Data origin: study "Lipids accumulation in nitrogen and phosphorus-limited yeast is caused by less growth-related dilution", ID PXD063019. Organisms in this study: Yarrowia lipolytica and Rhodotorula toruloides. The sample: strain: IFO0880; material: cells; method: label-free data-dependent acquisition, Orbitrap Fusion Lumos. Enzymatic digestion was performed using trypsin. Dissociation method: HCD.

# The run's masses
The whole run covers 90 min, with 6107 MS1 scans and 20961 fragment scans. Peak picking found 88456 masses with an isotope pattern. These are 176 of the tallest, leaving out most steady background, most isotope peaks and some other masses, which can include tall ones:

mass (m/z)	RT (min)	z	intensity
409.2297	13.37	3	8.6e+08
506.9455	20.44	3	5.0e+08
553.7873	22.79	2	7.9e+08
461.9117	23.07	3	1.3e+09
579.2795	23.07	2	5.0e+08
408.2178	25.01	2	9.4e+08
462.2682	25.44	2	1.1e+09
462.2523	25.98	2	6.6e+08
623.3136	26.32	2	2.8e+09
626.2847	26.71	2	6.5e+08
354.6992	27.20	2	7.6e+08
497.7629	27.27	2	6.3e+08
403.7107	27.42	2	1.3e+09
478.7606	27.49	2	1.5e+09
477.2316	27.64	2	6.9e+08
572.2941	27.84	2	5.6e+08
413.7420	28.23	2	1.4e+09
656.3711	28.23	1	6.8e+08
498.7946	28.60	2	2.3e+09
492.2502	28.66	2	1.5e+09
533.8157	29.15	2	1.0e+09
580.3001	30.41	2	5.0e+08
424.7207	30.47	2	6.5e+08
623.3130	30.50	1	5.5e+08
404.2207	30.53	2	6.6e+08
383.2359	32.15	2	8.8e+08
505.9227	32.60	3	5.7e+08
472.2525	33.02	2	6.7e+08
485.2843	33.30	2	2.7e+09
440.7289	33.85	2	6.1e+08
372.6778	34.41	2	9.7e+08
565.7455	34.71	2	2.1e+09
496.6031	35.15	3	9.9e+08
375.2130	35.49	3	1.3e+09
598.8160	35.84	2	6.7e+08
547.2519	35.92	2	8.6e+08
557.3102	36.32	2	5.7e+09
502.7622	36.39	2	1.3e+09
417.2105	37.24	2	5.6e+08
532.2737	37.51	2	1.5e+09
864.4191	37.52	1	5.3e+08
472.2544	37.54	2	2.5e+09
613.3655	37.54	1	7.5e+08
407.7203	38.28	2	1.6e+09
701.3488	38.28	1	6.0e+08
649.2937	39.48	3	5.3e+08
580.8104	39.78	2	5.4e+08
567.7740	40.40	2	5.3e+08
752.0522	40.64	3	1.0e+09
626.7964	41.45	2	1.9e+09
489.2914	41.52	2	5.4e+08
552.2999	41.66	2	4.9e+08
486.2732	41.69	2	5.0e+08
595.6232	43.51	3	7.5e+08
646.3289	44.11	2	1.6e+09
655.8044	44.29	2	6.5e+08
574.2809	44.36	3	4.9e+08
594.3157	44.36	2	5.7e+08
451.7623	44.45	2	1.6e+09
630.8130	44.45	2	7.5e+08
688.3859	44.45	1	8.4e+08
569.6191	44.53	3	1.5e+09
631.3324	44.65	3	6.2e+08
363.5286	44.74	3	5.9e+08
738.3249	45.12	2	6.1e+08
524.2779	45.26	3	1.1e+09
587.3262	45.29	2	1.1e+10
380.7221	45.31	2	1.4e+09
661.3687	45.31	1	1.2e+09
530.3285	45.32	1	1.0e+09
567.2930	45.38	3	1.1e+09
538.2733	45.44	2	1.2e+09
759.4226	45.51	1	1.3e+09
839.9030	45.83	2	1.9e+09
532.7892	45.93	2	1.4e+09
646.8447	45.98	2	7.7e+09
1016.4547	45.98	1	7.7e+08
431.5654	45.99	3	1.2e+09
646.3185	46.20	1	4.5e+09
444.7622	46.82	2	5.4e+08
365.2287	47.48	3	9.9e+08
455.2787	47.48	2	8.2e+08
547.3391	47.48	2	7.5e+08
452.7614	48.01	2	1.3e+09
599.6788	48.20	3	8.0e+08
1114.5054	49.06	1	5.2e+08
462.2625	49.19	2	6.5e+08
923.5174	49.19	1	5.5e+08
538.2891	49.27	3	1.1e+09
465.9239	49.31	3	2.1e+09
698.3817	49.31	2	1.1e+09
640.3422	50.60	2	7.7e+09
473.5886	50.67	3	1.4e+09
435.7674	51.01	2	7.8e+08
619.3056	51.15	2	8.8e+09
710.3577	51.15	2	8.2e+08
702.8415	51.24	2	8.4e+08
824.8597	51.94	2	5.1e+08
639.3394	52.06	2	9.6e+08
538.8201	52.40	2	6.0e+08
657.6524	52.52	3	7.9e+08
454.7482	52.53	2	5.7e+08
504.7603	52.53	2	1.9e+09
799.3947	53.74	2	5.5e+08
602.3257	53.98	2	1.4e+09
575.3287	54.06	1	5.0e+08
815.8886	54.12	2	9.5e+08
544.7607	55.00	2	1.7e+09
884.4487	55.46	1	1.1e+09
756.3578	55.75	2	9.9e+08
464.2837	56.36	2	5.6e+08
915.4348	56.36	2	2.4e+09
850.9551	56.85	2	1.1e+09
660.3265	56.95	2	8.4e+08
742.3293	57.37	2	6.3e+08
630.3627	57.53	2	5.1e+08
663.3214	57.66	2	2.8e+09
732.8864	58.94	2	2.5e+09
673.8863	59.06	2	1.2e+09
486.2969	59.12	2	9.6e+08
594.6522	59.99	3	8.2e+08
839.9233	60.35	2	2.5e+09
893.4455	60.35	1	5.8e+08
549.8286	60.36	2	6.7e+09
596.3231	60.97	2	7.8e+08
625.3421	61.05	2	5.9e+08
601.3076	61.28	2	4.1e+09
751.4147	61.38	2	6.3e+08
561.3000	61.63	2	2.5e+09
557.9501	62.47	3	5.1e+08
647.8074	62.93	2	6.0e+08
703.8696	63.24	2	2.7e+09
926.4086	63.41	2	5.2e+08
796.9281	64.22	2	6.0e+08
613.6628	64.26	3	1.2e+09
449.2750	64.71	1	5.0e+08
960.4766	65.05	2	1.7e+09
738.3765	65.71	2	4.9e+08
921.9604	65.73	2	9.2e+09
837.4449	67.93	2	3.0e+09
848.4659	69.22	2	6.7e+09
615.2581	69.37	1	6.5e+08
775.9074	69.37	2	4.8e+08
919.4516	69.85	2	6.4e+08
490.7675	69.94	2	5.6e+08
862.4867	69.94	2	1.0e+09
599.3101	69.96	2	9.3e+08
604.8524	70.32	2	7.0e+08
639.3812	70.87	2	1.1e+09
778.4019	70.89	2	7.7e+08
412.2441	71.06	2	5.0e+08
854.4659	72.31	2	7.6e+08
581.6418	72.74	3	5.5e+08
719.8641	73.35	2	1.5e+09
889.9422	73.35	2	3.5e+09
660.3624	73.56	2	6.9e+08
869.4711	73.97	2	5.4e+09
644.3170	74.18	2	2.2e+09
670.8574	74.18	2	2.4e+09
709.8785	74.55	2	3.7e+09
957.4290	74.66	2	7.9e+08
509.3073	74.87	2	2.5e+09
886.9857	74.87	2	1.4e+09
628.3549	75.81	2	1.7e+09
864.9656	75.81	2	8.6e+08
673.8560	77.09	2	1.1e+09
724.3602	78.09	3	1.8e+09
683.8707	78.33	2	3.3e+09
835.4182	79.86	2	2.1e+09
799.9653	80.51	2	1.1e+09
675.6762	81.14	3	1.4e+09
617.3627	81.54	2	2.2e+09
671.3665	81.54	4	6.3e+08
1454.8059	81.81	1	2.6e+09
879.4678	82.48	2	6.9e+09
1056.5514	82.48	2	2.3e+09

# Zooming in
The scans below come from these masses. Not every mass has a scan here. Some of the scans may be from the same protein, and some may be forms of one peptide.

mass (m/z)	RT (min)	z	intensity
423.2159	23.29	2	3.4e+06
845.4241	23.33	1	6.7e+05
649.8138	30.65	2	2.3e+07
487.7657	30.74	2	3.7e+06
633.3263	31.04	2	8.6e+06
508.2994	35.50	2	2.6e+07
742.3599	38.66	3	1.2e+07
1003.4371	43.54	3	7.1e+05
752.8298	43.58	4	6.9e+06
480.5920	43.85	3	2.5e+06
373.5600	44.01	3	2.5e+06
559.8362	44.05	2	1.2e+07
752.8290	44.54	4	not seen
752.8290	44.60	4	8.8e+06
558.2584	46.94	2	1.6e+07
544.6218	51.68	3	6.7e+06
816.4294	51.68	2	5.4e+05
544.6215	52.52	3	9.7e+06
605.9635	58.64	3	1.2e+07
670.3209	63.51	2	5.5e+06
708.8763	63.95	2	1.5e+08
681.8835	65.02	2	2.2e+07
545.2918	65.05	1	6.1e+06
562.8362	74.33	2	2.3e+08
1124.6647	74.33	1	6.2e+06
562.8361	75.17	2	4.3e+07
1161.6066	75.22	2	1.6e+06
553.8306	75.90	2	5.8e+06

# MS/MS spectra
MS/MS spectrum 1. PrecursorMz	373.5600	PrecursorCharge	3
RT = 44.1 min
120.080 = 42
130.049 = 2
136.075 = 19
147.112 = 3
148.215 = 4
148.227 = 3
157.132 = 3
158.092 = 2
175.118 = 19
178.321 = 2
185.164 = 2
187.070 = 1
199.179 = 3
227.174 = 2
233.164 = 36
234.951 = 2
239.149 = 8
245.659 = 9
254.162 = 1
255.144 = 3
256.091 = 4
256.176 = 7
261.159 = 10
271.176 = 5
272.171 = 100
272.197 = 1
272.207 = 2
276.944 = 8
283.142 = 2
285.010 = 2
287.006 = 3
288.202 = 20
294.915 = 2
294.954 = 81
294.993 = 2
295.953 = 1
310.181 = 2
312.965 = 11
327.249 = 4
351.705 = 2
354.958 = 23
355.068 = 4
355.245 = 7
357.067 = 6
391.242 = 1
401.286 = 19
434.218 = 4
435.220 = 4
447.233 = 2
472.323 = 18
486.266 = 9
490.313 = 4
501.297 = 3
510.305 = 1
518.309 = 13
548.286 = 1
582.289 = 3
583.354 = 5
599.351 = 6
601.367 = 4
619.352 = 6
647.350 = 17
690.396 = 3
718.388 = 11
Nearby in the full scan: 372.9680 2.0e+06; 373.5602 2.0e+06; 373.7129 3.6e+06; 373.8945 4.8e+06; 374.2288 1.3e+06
Potential peptides: {"VRVYEAIIR": "almost certain"}
Protein: Sulfate adenylyltransferase (MET3, A0A061AY81)
Identified fragments:
ion	m/z
b2-NH3^2	120.080
Imm-Y	136.075
y1-NH3	158.092
y1	175.118
b2-NH3	239.149
b2	256.176
y2-NH3	271.176
y2	288.202
a3	327.249
b3	355.245
y3	401.286
y4	472.323
a4	490.313
y8-H2O^2	501.297
y8^2	510.305
b4	518.309
y5-H2O	583.354
y5	601.367
a5	619.352
b5	647.350
a6	690.396
b6	718.388

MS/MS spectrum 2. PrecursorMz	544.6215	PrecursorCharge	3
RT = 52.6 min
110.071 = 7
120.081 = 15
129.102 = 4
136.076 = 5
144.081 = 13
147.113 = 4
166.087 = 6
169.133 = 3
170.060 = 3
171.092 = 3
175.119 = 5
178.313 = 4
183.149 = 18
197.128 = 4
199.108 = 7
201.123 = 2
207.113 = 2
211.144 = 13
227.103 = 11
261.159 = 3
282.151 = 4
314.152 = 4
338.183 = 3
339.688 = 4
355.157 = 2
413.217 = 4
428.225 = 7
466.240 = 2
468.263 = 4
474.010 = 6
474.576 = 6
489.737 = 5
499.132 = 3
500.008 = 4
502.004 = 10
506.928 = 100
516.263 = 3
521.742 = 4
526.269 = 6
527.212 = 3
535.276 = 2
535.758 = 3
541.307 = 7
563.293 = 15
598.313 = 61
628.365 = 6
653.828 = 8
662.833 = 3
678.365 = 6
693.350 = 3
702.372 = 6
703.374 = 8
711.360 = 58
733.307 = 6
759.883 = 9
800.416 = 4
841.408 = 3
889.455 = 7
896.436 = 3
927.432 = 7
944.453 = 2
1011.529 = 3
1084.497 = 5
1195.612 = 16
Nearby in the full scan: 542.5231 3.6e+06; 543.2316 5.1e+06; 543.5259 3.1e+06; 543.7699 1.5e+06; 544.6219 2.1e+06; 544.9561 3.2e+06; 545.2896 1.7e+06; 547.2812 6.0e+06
Potential peptides: {"LPPEPSGYLHIGH[Oxidation]AK": "more likely than not"}
Protein: glutamate--tRNA ligase (FGENESH: predicted gene_13.274, A0A0K3CNL8), if the peptide is right
Identified fragments:
ion	m/z
Imm-H	110.071
y1-H2O	129.102
Imm-Y	136.076
y1	147.113
a2	183.149
internal PE-CO	199.108
y2-NH3	201.123
b2	211.144
internal PE	227.103
y6^2	339.688
y4	428.225
y13^3	474.576
y14^3	506.928
y5	541.307
y11^2	598.313
y12-H2O^2	653.828
y12^2	662.833
y6	678.365
y13^2	711.360
y14^2	759.883
b8	841.408
y9	1011.529
y11	1195.612

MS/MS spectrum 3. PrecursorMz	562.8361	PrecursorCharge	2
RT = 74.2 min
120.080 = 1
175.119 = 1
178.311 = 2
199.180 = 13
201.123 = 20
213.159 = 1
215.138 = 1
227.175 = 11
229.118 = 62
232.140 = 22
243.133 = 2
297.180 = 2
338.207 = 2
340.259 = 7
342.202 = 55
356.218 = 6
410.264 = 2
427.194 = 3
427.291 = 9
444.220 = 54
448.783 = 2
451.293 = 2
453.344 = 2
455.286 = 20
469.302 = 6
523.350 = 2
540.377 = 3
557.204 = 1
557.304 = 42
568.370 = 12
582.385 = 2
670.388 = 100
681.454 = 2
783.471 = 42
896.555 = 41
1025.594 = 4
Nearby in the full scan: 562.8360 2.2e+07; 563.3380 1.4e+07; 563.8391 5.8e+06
Potential peptides: {"VELILIPDGR": "almost certain"}
Protein: glutamate--tRNA ligase (FGENESH: predicted gene_13.274, A0A0K3CNL8)
Identified fragments:
ion	m/z
y1	175.119
internal LI-CO	199.180
a2	201.123
internal EL-CO	215.138
internal LI	227.175
b2	229.118
y2	232.140
internal EL	243.133
internal ELI-H2O	338.207
internal LIL	340.259
b3	342.202
internal ELI	356.218
y4-NH3	427.194
a4	427.291
y4	444.220
y8^2	448.783
internal LILI	453.344
b4	455.286
internal ELIL	469.302
a5	540.377
y5	557.304
b5	568.370
y6	670.388
b6	681.454
y7	783.471
y8	896.555
y9	1025.594

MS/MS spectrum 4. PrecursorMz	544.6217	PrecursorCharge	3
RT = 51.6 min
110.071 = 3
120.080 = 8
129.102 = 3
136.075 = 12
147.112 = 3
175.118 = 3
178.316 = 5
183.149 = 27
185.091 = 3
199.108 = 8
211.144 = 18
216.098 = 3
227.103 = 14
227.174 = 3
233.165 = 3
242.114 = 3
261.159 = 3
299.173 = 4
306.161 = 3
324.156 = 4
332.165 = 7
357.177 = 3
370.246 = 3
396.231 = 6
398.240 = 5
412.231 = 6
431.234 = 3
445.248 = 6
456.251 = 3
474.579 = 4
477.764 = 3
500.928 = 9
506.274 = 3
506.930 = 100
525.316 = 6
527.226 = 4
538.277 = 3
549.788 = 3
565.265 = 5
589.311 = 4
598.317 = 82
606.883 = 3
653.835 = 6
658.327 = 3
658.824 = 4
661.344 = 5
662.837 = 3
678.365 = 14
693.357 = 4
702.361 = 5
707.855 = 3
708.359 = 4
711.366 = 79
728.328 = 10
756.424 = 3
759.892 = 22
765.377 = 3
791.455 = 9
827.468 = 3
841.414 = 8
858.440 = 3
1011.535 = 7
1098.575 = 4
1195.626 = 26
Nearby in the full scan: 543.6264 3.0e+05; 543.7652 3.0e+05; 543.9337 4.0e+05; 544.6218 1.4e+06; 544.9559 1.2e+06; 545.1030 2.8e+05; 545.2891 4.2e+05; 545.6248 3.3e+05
Potential peptides: {"LPPEPSGYLH[Oxidation]IGHAK": "highly likely"}
Protein: glutamate--tRNA ligase (FGENESH: predicted gene_13.274, A0A0K3CNL8)
Identified fragments:
ion	m/z
Imm-H	110.071
y1-H2O	129.102
Imm-Y	136.075
y1	147.112
a2	183.149
internal PS	185.091
internal PE-CO	199.108
b2	211.144
internal PE	227.103
internal PSG	242.114
internal PPE	324.156
y7^2	396.231
y4	412.231
y13^3	474.579
y8^2	477.764
y9^2	506.274
y14^3	506.930
y5	525.316
y10^2	549.788
internal PPEPSG	565.265
y11-H2O^2	589.311
y11^2	598.317
y12-H2O^2	653.835
y6-NH3	661.344
y12^2	662.837
y6	678.365
y13-H2O^2	702.361
b13^2	707.855
b13^2 iso1	708.359
y13^2	711.366
y14^2	759.892
y7	791.455
b8	841.414
y9	1011.535
y10	1098.575
y11	1195.626

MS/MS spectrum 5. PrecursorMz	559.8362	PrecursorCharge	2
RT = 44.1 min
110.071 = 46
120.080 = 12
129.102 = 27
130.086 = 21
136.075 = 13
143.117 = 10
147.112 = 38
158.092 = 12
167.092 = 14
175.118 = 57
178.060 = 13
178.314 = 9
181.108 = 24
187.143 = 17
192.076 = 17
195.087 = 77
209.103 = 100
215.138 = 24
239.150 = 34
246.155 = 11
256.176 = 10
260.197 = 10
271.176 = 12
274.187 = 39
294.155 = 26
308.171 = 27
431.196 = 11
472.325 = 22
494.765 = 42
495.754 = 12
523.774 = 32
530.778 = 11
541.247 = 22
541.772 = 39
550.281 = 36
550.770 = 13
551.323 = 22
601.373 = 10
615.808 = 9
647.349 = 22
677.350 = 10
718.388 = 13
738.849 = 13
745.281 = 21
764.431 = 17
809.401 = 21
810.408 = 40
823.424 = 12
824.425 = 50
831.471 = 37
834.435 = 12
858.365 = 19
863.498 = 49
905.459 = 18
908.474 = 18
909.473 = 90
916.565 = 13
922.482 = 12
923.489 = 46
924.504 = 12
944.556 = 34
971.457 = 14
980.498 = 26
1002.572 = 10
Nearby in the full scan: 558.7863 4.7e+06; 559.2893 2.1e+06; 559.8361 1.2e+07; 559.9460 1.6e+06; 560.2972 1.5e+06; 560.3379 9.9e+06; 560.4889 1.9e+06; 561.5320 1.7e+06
The same neutral mass as scan 1, at another charge and at about the same time. The peaks in common include that scan's b2, b5, b6, y1, y4 and y5.
Potential peptides: {"VRVYEAIIR": "almost certain"}
Protein: Sulfate adenylyltransferase (MET3, A0A061AY81)
Identified fragments:
ion	m/z
Imm-Y	136.075
y1-NH3	158.092
y1	175.118
b2-NH3	239.150
b2	256.176
y2-NH3	271.176
y4	472.325
precursor-NH3^2	551.323
y5	601.373
b5	647.349
b6	718.388
y6	764.431
b7	831.471
y7	863.498
a8	916.565
b8	944.556
y8-NH3	1002.572

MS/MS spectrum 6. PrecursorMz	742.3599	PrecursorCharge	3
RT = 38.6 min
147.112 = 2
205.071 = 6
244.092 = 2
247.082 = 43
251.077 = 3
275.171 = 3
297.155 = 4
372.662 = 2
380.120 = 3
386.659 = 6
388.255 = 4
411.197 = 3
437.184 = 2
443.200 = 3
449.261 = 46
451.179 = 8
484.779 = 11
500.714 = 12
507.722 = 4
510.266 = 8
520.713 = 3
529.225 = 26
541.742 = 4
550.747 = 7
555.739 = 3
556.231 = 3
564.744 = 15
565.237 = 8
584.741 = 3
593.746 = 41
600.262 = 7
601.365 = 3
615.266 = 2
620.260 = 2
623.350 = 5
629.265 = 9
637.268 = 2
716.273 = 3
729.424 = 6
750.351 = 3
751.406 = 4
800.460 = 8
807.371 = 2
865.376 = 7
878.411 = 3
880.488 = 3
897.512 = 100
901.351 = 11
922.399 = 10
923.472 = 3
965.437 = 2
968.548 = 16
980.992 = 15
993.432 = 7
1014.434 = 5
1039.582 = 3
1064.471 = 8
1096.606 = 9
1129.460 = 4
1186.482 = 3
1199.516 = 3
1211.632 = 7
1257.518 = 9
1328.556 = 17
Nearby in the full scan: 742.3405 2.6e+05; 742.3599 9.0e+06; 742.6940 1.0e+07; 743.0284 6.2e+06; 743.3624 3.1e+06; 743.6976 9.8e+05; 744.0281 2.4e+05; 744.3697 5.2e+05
Potential peptides: unknown

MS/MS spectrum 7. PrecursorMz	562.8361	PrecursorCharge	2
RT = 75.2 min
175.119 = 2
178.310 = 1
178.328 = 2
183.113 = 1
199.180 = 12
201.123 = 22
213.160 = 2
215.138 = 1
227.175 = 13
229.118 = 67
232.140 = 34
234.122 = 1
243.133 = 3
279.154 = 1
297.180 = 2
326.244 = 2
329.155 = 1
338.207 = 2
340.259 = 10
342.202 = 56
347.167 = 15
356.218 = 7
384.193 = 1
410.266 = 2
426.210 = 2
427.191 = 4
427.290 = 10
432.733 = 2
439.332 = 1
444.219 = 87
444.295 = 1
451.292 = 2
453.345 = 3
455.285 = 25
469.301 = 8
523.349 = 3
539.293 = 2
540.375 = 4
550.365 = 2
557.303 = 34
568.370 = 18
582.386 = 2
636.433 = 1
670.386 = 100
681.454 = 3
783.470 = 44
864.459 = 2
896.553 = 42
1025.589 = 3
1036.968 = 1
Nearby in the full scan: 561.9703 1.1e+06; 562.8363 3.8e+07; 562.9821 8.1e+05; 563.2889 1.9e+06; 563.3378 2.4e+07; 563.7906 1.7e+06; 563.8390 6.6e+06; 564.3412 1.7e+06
The same precursor as scan 3. The peaks in common include scan 3's y1, y2, y4, y5, y6, y7, y8 and y9.
Potential peptides: {"VELILIPDGR": "almost certain"}
Protein: glutamate--tRNA ligase (FGENESH: predicted gene_13.274, A0A0K3CNL8)
Identified fragments:
ion	m/z
y1	175.119
internal LI-CO	199.180
a2	201.123
internal EL-CO	215.138
internal LI	227.175
b2	229.118
y2	232.140
internal EL	243.133
y5^2	279.154
y3-H2O	329.155
internal ELI-H2O	338.207
internal LIL	340.259
b3	342.202
y3	347.167
internal ELI	356.218
y4-H2O	426.210
y4-NH3	427.191
a4	427.290
y4	444.219
internal LILI	453.345
b4	455.285
internal ELIL	469.301
y5-H2O	539.293
a5	540.375
y5	557.303
b5	568.370
y6	670.386
b6	681.454
y7	783.470
y8	896.553
y9	1025.589

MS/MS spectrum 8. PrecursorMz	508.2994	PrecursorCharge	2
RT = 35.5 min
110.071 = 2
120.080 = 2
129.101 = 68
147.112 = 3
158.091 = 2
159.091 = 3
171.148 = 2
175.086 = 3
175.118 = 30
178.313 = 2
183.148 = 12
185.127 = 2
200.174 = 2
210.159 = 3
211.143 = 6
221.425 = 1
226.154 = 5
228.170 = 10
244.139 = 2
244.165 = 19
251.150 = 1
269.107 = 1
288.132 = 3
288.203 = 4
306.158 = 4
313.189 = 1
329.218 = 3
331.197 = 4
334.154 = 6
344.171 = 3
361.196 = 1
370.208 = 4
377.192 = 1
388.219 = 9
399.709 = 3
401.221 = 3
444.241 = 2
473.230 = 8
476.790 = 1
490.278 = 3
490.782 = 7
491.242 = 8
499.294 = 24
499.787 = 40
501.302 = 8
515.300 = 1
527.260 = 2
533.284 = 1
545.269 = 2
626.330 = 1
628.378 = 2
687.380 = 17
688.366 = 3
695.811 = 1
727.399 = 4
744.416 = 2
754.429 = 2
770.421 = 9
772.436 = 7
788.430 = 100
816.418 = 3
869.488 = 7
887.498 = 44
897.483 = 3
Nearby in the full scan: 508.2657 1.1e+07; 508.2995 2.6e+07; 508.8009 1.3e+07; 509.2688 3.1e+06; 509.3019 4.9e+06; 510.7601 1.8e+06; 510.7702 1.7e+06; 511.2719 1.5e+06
Potential peptides: {"KVTWLGSPK": "almost certain"}
Protein: glutamate--tRNA ligase (FGENESH: predicted gene_13.274, A0A0K3CNL8)
Identified fragments:
ion	m/z
y1-H2O	129.101
y1	147.112
Imm-W	159.091
a2	200.174
b2-H2O	210.159
b2-NH3	211.143
y2-H2O	226.154
b2	228.170
y2	244.165
internal TW	288.132
y3-H2O	313.189
b3	329.218
y3	331.197
y4-H2O	370.208
y4	388.219
precursor-H2O^2	499.294
precursor-NH3^2	499.787
y5	501.302
b4	515.300
b5	628.378
y6	687.380
b7-H2O	754.429
y7-H2O	770.421
b7	772.436
y7	788.430
b8	869.488
y8	887.498

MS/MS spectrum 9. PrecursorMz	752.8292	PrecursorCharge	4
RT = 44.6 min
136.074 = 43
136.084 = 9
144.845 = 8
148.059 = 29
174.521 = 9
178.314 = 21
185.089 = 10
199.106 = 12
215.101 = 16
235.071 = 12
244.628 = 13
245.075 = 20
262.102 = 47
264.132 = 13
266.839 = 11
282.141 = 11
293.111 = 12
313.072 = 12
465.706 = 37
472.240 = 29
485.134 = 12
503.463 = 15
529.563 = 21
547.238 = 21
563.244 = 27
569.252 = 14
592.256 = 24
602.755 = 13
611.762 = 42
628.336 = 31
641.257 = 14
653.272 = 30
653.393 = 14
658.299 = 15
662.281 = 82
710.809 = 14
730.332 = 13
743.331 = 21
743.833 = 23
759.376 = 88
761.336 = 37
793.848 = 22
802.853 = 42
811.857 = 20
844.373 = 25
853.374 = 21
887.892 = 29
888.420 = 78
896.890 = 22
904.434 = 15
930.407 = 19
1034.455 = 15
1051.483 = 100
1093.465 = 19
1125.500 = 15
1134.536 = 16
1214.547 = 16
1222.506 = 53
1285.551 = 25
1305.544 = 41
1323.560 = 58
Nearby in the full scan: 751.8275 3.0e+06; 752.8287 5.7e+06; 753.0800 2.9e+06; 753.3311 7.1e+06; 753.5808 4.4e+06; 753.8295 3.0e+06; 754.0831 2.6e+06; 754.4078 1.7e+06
Potential peptides: {"VDSPHGHEAYETPTTTSM[Oxidation]YEMRPINE": "almost certain"}
Protein: glutamate--tRNA ligase (FGENESH: predicted gene_13.274, A0A0K3CNL8)
Identified fragments:
ion	m/z
Imm-Y	136.074
y1	148.059
internal SP	185.089
internal TP	199.106
b2	215.101
internal SM[Oxidation]	235.071
y2-NH3	245.075
y2	262.102
internal YE	293.111
b9^2	465.706
y4	472.240
b10^2	547.238
b11-H2O^2	602.755
b11^2	611.762
y5	628.336
b18^3	653.272
b12^2	662.281
b13^2	710.809
b7	730.332
y6	759.376
b14^2	761.336
b15-H2O^2	802.853
b15^2	811.857
b16-H2O^2	853.374
y7	888.420
b17-H2O^2	896.890
b9	930.407
y8-NH3	1034.455
y8	1051.483
b10	1093.465
b11	1222.506
y10	1285.551
y22^2	1305.544
b12	1323.560

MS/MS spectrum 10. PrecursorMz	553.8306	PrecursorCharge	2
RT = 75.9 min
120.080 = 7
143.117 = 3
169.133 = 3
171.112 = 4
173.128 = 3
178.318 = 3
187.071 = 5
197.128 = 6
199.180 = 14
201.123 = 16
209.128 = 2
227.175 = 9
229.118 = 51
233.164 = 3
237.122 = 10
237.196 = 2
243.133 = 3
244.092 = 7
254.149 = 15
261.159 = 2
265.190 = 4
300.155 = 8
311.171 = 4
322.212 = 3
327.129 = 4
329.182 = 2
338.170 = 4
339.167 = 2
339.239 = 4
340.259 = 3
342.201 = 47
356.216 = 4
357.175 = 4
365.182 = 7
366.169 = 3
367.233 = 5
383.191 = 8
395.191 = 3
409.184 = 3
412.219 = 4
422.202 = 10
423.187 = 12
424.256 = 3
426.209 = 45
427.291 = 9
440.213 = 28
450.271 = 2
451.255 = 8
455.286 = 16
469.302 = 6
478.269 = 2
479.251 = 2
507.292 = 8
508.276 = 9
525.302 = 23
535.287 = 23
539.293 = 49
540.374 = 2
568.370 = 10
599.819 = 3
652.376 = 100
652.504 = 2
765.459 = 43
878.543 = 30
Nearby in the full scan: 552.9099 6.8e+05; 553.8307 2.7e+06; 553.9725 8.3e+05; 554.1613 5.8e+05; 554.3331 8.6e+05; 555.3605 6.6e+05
Against scan 3, this peptide measures about 18.01 Da lighter. Shared peaks include that scan's b2, b3, b4 and b5. Moved by the same mass: scan 3's y4 to 426.209, y5 to 539.293, y6 to 652.376, y7 to 765.459, y8 to 878.543.
Potential peptides: {"VELILIPD[Dehydrated]GR": "highly likely"}
Protein: glutamate--tRNA ligase (FGENESH: predicted gene_13.274, A0A0K3CNL8)
Identified fragments:
ion	m/z
internal LI-CO	199.180
a2	201.123
internal LI	227.175
b2	229.118
internal EL	243.133
internal LIL	340.259
b3	342.201
internal ELI	356.216
internal IPD[Dehydrated]G	365.182
y4-NH3	409.184
y4	426.209
a4	427.291
b4	455.286
internal ELIL	469.302
y5	539.293
a5	540.374
b5	568.370
y6	652.376
y7	765.459
y8	878.543

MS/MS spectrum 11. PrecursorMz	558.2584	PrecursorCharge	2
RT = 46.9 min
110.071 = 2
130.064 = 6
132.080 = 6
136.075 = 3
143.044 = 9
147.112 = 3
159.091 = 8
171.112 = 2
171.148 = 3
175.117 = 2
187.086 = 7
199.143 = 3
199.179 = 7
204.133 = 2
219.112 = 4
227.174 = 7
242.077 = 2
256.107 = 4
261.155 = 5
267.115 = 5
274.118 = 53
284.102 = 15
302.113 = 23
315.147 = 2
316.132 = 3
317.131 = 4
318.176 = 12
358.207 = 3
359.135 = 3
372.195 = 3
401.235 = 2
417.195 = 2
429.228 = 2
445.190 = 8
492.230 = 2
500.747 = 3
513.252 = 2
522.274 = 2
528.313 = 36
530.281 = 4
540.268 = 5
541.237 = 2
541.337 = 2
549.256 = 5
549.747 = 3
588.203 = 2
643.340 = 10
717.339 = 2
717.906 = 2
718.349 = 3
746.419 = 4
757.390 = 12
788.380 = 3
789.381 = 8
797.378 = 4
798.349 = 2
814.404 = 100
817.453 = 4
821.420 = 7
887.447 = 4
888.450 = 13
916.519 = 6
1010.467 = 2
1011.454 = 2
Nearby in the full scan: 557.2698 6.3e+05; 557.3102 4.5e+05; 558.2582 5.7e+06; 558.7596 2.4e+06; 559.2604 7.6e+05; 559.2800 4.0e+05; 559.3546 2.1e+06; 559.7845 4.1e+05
Potential peptides: {"DWGNDPLGGGK": "almost certain"}
Protein: BY PROTMAP: gi|472583738|gb|EMS21362.1| cyclin L1 [Rhodosporidium toruloides NP11] gi|647403765|emb|CDR49831.1| RHTO0S39e00166g1_1 [Rhodosporidium toruloides] (FGENESH: predicted gene_4.133, A0A0K3CH34)
Identified fragments:
ion	m/z
y1	147.112
Imm-W	159.091
internal LG	171.112
y2	204.133
y3	261.155
a2	274.118
b2-H2O	284.102
b2	302.113
y4	318.176
b3	359.135
y10-NH3^2	492.230
y10^2	500.747
y6	528.313
precursor-H2O^2	549.256
precursor-NH3^2	549.747
b5	588.203
y7	643.340
y8	757.390
y9-NH3	797.378
y9	814.404

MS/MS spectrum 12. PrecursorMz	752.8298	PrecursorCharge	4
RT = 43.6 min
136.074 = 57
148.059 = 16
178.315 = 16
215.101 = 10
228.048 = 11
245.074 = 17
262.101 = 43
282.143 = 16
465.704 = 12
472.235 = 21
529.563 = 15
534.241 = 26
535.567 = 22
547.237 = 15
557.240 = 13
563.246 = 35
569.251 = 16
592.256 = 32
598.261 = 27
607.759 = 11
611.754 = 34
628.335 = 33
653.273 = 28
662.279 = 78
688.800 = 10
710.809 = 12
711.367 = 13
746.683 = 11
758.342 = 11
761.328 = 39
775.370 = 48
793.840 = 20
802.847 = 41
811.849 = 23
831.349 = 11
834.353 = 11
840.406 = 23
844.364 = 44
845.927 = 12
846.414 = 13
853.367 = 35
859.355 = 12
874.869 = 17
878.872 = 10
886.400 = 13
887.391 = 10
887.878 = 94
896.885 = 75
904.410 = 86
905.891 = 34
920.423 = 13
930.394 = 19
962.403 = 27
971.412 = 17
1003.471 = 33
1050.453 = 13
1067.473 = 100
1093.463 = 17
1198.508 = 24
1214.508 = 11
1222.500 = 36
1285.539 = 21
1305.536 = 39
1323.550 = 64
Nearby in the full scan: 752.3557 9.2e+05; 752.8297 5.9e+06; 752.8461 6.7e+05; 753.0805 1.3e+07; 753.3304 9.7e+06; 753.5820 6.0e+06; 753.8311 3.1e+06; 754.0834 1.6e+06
Same precursor as scan 9. A modification may sit on another residue here, which would move the fragments between the two sites. The peaks in common include scan 9's b13^2, b14^2, b15^2, y1, y2, y4, y5 and y10.
Potential peptides: {"VDSPHGHEAYETPTTTSMYEM[Oxidation]RPINE": "almost certain"}
Protein: glutamate--tRNA ligase (FGENESH: predicted gene_13.274, A0A0K3CNL8)
Identified fragments:
ion	m/z
Imm-Y	136.074
y1	148.059
b2	215.101
y2-NH3	245.074
y2	262.101
b9^2	465.704
y4	472.235
y8^2	534.241
b10^2	547.237
b11^2	611.754
y5	628.335
b12-H2O^2	653.273
b12^2	662.279
b13^2	710.809
y6-CH4SO	711.367
y6-NH3	758.342
b14^2	761.328
y6	775.370
b15-H2O^2	802.847
b15^2	811.849
b16-H2O^2	853.367
b8	859.355
y7-H2O	886.400
y7-NH3	887.391
b17-H2O^2	896.885
y7	904.410
b17^2	905.891
b9	930.394
b18-H2O^2	962.403
b18^2	971.412
y8-CH4SO	1003.471
y8-NH3	1050.453
y8	1067.473
b10	1093.463
y9	1198.508
b11	1222.500
y10	1285.539
b12-H2O	1305.536
b12	1323.550

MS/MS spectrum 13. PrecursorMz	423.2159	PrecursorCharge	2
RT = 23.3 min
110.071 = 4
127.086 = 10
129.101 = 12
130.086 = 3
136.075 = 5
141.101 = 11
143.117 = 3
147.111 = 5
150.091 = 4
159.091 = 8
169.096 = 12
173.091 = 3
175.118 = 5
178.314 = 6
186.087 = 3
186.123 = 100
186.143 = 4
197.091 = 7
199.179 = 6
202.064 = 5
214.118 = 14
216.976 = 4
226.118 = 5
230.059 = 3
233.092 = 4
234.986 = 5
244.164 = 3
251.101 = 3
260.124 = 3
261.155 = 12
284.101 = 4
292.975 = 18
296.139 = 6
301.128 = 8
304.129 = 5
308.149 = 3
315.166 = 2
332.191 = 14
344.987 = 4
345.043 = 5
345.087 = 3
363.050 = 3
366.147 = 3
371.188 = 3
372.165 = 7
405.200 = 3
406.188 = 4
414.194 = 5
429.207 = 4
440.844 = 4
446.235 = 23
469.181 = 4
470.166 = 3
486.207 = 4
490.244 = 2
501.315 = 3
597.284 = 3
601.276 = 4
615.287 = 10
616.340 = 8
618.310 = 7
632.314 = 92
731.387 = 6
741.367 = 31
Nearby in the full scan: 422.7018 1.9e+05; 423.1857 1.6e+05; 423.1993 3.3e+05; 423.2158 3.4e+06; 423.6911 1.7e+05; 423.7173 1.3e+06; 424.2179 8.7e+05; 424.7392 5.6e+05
Potential peptides: {"NVWNANK": "almost certain"}
Protein: Quinate transporter (Rt10032_c24g6713, A0A511KS28)
Identified fragments:
ion	m/z
y1-H2O	129.101
y1-NH3	130.086
y1	147.111
Imm-W	159.091
internal NA	186.087
a2	186.123
b2-NH3	197.091
b2	214.118
y2	261.155
internal WN	301.128
y5-NH3^2	308.149
y3-NH3	315.166
y3	332.191
internal WNA	372.165
y4-NH3	429.207
y4	446.235
internal WNAN	486.207
y5-NH3	615.287
y5	632.314
y6	731.387

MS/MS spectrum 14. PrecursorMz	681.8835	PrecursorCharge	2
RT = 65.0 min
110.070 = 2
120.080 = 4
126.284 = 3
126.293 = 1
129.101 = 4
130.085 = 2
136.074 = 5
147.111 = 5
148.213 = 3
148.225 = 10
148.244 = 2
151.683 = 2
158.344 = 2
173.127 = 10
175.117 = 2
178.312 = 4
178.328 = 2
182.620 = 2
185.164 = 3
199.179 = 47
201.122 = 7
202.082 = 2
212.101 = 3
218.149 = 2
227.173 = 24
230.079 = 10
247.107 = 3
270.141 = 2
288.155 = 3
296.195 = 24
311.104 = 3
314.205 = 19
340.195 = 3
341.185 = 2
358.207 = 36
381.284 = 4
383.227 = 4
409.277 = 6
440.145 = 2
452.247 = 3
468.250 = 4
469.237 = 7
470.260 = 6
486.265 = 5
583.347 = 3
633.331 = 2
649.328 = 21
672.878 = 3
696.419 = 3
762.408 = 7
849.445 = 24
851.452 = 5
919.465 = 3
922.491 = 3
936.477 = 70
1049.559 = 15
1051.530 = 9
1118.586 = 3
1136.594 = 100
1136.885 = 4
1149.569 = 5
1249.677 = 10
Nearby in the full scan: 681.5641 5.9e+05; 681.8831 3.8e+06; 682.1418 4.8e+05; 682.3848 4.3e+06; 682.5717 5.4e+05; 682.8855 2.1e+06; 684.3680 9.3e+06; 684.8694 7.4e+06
Potential peptides: {"ILSISSIYQPNK": "almost certain"}
Protein: Sulfate adenylyltransferase (MET3, A0A061AY81)
Identified fragments:
ion	m/z
y1-H2O	129.101
y1-NH3	130.085
Imm-Y	136.074
y1	147.111
internal LS-CO	173.127
a2	199.179
internal LS	201.122
internal PN	212.101
b2	227.173
internal SIS-H2O	270.141
internal SIS	288.155
b3-H2O	296.195
b3	314.205
y3-H2O	340.195
y3-NH3	341.185
y3	358.207
b4-H2O	409.277
y4-NH3	469.237
y4	486.265
b6-H2O	583.347
y5	649.328
precursor-H2O^2	672.878
b7-H2O	696.419
y6	762.408
y7	849.445
y8	936.477
y9	1049.559
y10-H2O	1118.586
y10	1136.594
y11	1249.677

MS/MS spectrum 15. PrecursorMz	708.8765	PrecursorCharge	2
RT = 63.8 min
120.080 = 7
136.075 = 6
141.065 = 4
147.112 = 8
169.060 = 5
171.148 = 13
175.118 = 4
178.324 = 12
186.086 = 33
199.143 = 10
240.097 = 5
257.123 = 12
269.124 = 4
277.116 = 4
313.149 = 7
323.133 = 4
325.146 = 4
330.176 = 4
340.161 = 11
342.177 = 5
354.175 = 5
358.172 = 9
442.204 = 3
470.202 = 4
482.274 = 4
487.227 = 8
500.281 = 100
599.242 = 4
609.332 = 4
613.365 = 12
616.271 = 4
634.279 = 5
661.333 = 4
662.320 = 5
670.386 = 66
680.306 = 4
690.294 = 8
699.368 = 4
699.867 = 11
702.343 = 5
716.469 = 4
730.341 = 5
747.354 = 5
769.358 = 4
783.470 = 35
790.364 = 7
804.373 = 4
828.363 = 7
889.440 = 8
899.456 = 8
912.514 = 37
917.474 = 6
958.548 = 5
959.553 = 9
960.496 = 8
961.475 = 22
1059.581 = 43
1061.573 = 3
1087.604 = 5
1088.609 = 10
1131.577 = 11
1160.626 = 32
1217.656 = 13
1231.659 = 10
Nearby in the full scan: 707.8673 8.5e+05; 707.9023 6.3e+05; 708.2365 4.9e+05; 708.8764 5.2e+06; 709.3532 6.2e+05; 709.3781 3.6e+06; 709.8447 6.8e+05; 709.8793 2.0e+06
Potential peptides: {"ANATFELGLPGAQK": "almost certain"}
Protein: glutamate--tRNA ligase (FGENESH: predicted gene_13.274, A0A0K3CNL8)
Identified fragments:
ion	m/z
Imm-F	120.080
y1	147.112
b2-NH3	169.060
b2	186.086
b3-NH3	240.097
b3	257.123
internal FE	277.116
a4	330.176
b4-H2O	340.161
internal PGAQ	354.175
b4	358.172
b5-H2O	487.227
y5	500.281
y6	613.365
b6-H2O	616.271
b6	634.279
y7	670.386
precursor-H2O^2	699.867
b7-NH3	730.341
b7	747.354
y8	783.470
b9-H2O	899.456
y9	912.514
b9	917.474
y10	1059.581
y11	1160.626
y12	1231.659

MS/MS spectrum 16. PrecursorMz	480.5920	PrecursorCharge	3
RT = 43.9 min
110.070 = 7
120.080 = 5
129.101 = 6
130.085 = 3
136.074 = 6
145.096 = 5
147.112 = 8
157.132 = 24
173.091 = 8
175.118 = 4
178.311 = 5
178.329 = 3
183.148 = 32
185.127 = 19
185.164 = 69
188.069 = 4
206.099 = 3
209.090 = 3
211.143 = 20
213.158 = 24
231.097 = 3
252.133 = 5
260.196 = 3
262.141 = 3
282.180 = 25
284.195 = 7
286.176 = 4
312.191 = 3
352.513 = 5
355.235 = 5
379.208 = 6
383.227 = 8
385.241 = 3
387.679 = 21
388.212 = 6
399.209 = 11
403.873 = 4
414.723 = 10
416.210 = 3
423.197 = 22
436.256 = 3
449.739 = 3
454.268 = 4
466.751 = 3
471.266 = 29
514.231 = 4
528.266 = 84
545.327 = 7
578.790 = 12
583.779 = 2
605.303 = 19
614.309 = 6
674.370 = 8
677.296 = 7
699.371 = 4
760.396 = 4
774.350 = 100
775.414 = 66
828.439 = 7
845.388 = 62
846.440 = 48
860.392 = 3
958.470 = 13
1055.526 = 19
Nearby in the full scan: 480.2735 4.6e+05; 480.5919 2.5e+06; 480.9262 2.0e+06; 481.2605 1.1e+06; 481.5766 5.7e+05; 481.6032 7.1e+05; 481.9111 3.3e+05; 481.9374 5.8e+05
Potential peptides: {"VIATPIAPYDHSR": "almost certain"}
Protein: Sulfate adenylyltransferase (MET3, A0A061AY81)
Identified fragments:
ion	m/z
Imm-H	110.070
Imm-Y	136.074
internal AT-CO	145.096
internal IA-CO	157.132
internal AT	173.091
y1	175.118
internal PI-CO	183.148
internal IA	185.127
a2	185.164
internal PI	211.143
b2	213.158
internal PIA	282.180
b3	284.195
internal IAT	286.176
internal TPI	312.191
internal IATP	383.227
b4	385.241
y6^2	387.679
y3	399.209
y7^2	423.197
y4	514.231
y9^2	528.266
y10^2	578.790
y11-H2O^2	605.303
y11^2	614.309
y5	677.296
y6	774.350
y7	845.388
y8	958.470
y9	1055.526

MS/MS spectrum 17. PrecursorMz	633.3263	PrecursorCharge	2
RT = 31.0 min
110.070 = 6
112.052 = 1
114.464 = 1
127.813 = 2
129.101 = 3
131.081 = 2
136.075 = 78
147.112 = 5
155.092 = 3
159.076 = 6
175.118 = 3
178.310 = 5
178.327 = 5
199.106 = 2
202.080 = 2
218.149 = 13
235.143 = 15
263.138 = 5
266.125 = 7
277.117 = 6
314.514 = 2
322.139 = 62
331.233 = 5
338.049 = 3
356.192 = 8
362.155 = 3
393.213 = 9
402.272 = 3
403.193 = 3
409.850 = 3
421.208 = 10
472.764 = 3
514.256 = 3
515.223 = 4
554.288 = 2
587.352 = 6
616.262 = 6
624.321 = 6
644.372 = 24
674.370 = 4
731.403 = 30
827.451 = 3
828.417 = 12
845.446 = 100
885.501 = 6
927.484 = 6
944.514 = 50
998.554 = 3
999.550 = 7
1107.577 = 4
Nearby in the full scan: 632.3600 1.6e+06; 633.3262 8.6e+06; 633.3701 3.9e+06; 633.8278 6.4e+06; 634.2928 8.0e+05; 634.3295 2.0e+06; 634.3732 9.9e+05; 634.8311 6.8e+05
Potential peptides: {"TGYVNSGANAIAK": "almost certain"}
Protein: Sulfate adenylyltransferase (MET3, A0A061AY81)
Identified fragments:
ion	m/z
y1-H2O	129.101
a2	131.081
Imm-Y	136.075
y1	147.112
b2	159.076
internal NS	202.080
y2	218.149
internal YV-CO	235.143
internal YV	263.138
b3	322.139
y3	331.233
a4	393.213
y4	402.272
b4-H2O	403.193
b4	421.208
y10^2	472.764
y11^2	554.288
y6	587.352
precursor-H2O^2	624.321
y7	644.372
y8	731.403
y9-NH3	828.417
y9	845.446
y10-NH3	927.484
y10	944.514
y11	1107.577

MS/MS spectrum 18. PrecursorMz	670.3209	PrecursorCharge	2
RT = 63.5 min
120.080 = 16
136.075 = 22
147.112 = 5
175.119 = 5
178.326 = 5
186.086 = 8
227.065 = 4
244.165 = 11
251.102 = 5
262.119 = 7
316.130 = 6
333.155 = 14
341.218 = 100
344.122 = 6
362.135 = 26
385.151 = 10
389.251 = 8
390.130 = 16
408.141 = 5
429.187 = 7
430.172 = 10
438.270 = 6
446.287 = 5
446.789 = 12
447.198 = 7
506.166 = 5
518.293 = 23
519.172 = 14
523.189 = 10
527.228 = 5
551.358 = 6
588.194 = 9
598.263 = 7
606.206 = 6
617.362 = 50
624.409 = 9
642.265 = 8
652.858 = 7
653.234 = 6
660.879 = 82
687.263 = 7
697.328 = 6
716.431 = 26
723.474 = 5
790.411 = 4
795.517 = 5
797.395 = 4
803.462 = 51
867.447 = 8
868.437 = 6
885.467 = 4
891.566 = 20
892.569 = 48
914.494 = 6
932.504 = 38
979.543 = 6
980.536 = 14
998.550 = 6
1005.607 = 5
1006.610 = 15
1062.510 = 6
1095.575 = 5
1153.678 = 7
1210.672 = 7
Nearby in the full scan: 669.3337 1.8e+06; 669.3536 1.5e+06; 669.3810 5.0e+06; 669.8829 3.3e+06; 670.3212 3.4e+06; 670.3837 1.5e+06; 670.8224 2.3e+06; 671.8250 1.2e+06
Potential peptides: {"EDYESVVETLR": "almost certain"}
Protein: Sulfate adenylyltransferase (MET3, A0A061AY81)
Identified fragments:
ion	m/z
Imm-Y	136.075
y1	175.119
b2-H2O	227.065
y3	389.251
b3-H2O	390.130
b3	408.141
y4	518.293
b4-H2O	519.172
b5-H2O	606.206
y5	617.362
y6	716.431
y7	803.462
y8-H2O	914.494
y8	932.504
y9	1095.575

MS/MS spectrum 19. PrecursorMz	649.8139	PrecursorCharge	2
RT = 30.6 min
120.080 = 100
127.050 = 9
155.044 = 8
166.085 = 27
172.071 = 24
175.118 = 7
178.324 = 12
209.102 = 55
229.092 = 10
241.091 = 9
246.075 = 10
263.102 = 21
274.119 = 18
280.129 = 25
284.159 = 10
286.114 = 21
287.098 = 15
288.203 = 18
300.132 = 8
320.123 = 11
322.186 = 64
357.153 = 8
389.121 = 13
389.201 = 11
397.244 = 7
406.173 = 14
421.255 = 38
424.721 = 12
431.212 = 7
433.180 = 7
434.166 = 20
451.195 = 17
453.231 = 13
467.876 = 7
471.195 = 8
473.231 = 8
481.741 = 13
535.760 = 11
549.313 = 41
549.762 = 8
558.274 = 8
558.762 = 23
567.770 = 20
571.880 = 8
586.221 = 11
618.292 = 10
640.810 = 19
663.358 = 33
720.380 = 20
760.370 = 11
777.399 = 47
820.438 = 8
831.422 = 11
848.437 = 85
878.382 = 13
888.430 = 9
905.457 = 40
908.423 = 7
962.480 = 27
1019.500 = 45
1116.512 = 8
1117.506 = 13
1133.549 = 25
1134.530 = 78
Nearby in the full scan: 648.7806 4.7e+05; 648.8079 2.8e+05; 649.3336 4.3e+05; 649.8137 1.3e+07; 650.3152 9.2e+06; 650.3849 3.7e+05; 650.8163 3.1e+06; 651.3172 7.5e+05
Potential peptides: {"AHIVQNGGAGGGNF": "almost certain"}
Protein: Sulfate adenylyltransferase (MET3, A0A061AY81)
Identified fragments:
ion	m/z
Imm-F	120.080
y1	166.085
internal NG	172.071
b2	209.102
internal NGG	229.092
y2-NH3	263.102
y2	280.129
internal GGGN	286.114
internal QNG	300.132
y3-NH3	320.123
b3	322.186
internal QNGG	357.153
b8^2	389.201
b4	421.255
b9^2	424.721
y5-NH3	434.166
y5	451.195
b10^2	453.231
b11-NH3^2	473.231
b11^2	481.741
b5	549.313
b13-H2O^2	558.274
b13-NH3^2	558.762
precursor-H2O^2	640.810
b6	663.358
b7	720.380
b8-NH3	760.370
b8	777.399
a9	820.438
b9	848.437
y10	878.382
b10-NH3	888.430
b10	905.457
b11	962.480
b12	1019.500
b13-NH3	1116.512
b13	1133.549

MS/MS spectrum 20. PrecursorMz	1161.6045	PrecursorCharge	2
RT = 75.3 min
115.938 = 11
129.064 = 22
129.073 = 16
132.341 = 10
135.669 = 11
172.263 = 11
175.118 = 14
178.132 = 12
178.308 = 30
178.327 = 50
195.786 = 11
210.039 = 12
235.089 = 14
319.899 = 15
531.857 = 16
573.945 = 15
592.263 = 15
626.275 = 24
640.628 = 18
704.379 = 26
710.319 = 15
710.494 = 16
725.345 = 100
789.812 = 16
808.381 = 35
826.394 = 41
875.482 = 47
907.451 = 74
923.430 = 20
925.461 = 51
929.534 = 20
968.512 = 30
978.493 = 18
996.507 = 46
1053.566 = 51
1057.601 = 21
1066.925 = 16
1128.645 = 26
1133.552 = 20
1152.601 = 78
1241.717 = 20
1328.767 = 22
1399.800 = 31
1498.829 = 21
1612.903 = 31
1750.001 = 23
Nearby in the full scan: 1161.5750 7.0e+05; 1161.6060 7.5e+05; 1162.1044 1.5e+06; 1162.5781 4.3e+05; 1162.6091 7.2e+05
Potential peptides: {"TDAVADHNVASLAQGTIIQLER": "almost certain"}
Protein: glutamate--tRNA ligase (FGENESH: predicted gene_13.274, A0A0K3CNL8)
Identified fragments:
ion	m/z
y1	175.118
b7	710.319
y16^2	875.482
b9	923.430
y8	929.534
y18^2	968.512
y20^2	1053.566
y9	1057.601
y10	1128.645
precursor-H2O^2	1152.601
y11	1241.717
y12	1328.767
y13	1399.800
y15	1612.903

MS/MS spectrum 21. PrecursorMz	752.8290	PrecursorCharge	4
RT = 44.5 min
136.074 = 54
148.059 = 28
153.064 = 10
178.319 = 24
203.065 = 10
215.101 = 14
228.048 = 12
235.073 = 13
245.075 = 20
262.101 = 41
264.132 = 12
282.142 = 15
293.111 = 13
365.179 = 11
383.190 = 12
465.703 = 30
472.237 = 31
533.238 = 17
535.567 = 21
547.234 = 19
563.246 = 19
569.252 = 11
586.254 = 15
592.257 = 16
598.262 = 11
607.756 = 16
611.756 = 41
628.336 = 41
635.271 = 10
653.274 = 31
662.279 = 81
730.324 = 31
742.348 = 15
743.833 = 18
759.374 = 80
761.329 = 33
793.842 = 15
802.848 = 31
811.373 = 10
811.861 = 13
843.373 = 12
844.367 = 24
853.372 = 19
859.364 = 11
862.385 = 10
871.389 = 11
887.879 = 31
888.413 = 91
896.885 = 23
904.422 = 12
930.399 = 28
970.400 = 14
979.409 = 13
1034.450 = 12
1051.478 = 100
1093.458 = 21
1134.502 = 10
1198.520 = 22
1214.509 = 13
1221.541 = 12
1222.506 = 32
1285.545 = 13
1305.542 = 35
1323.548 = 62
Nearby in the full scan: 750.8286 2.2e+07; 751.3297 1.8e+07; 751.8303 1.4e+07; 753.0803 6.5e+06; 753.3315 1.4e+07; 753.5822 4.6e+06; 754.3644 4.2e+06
Same precursor as scan 9 and at about the same time. Recurring here: that scan's y2, y4, y5, y6, y7, y8, y10 and y22^2.
Potential peptides: {"VDSPHGHEAYETPTTTSM[Oxidation]YEMRPINE": "almost certain"}
Protein: glutamate--tRNA ligase (FGENESH: predicted gene_13.274, A0A0K3CNL8)
Identified fragments:
ion	m/z
Imm-Y	136.074
y1	148.059
internal DS	203.065
b2	215.101
internal SM[Oxidation]	235.073
y2-NH3	245.075
y2	262.101
internal YE	293.111
b9^2	465.703
y4	472.237
b10^2	547.234
b11^2	611.756
y5	628.336
b18^3	653.274
b12^2	662.279
b7	730.324
y6-NH3	742.348
y6	759.374
b14^2	761.329
b15-H2O^2	802.848
y14-CH4SO^2	811.373
b15^2	811.861
y14^2	843.373
b16-H2O^2	853.372
b8	859.364
b16^2	862.385
y7-NH3	871.389
y7	888.413
b17-H2O^2	896.885
b9	930.399
y25^3	970.400
b18^2	979.409
y8-NH3	1034.450
y8	1051.478
b10	1093.458
y9	1198.520
y10-CH4SO	1221.541
b11	1222.506
y10	1285.545
y22^2	1305.542
b12	1323.548

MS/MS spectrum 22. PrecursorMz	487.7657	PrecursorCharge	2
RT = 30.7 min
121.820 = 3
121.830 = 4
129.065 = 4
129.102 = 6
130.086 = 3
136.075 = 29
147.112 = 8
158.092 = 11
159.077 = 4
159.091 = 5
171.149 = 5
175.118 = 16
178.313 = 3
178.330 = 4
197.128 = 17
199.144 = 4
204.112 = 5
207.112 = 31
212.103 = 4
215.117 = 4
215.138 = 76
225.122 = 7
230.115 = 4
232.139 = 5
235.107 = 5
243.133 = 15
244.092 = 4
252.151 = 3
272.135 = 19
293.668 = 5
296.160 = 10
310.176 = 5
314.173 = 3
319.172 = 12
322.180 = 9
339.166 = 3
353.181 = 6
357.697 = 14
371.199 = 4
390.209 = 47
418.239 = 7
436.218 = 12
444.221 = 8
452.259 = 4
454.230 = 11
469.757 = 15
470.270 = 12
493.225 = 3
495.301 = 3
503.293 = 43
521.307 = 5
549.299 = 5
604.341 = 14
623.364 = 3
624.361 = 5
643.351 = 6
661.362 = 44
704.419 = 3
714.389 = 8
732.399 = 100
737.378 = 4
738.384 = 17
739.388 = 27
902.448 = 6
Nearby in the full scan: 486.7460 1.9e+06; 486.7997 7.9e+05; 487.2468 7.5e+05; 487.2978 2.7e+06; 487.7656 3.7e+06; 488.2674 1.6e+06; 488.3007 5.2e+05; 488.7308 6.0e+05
Potential peptides: {"EIAGTLASGR": "almost certain"}
Protein: Prohibitin (Rt10032_c11g4493, A0A511KKS8)
Identified fragments:
ion	m/z
internal AG	129.065
y1-NH3	158.092
internal GT	159.077
y1	175.118
internal AGT-H2O	212.103
y2-NH3	215.117
a2	215.138
b2-H2O	225.122
internal AGT	230.115
y2	232.139
b2	243.133
y5^2	252.151
y6-H2O^2	293.668
b3-H2O	296.160
b3	314.173
y3	319.172
y7-H2O^2	322.180
b4-H2O	353.181
y8-H2O^2	357.697
y4	390.209
b5-H2O	454.230
y5	503.293
y6	604.341
y7-H2O	643.351
y7	661.362
y8-H2O	714.389
y8	732.399

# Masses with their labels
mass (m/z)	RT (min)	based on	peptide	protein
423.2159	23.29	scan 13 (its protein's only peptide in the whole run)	NVWNANK	Quinate transporter (A0A511KS28) (rests on one peptide)
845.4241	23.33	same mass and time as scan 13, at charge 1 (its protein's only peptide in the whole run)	NVWNANK	Quinate transporter (A0A511KS28) (rests on one peptide)
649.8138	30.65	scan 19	AHIVQNGGAGGGNF	MET3
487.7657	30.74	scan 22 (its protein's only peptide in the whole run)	EIAGTLASGR	Prohibitin (A0A511KKS8) (rests on one peptide)
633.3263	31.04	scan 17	TGYVNSGANAIAK	MET3
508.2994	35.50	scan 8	KVTWLGSPK	glutamate--tRNA ligase (A0A0K3CNL8)
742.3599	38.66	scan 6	unknown	-
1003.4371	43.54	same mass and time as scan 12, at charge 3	VDSPHGHEAYETPTTTSMYEM[Oxidation]RPINE	glutamate--tRNA ligase (A0A0K3CNL8)
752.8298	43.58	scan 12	VDSPHGHEAYETPTTTSMYEM[Oxidation]RPINE	glutamate--tRNA ligase (A0A0K3CNL8)
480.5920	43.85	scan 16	VIATPIAPYDHSR	MET3
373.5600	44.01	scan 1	VRVYEAIIR	MET3
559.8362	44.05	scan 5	VRVYEAIIR	MET3
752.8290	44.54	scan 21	VDSPHGHEAYETPTTTSM[Oxidation]YEMRPINE	glutamate--tRNA ligase (A0A0K3CNL8)
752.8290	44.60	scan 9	VDSPHGHEAYETPTTTSM[Oxidation]YEMRPINE	glutamate--tRNA ligase (A0A0K3CNL8)
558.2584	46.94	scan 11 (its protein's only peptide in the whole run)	DWGNDPLGGGK	BY PROTMAP: gi|472583738|gb|EMS21362.1| cyclin L1 [Rhodosporidium toruloides NP11] gi|647403765|emb|CDR49831.1| RHTO0S39e00166g1_1 [Rhodosporidium toruloides] (A0A0K3CH34) (rests on one peptide)
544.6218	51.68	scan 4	LPPEPSGYLH[Oxidation]IGHAK	glutamate--tRNA ligase (A0A0K3CNL8)
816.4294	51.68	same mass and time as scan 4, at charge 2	LPPEPSGYLH[Oxidation]IGHAK	glutamate--tRNA ligase (A0A0K3CNL8)
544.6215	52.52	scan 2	LPPEPSGYLHIGH[Oxidation]AK (uncertain)	glutamate--tRNA ligase (A0A0K3CNL8), if the peptide is right
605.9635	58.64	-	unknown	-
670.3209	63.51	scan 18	EDYESVVETLR	MET3
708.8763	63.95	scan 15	ANATFELGLPGAQK	glutamate--tRNA ligase (A0A0K3CNL8)
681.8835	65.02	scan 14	ILSISSIYQPNK	MET3
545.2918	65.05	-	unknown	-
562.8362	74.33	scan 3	VELILIPDGR	glutamate--tRNA ligase (A0A0K3CNL8)
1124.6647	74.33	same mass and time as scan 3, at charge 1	VELILIPDGR	glutamate--tRNA ligase (A0A0K3CNL8)
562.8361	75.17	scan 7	VELILIPDGR	glutamate--tRNA ligase (A0A0K3CNL8)
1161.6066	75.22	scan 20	TDAVADHNVASLAQGTIIQLER	glutamate--tRNA ligase (A0A0K3CNL8)
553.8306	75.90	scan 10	VELILIPD[Dehydrated]GR	glutamate--tRNA ligase (A0A0K3CNL8)

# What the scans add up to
- Scans 1, 5, 14, 16, 17, 18 and 19: 6 peptides of Sulfate adenylyltransferase (MET3, A0A061AY81). These scans cover residues 62-72, 116-127, 242-250, 403-415, 473-485 and 490-503 of its 579 residues.
- Scans 3, 4, 7, 8, 9, 10, 12, 15, 20 and 21: 6 peptides of glutamate--tRNA ligase (FGENESH: predicted gene_13.274, A0A0K3CNL8). These scans cover residues 201-214, 221-235, 633-641, 684-705, 724-733 and 810-835 of its 835 residues. Scan 2 may belong here too.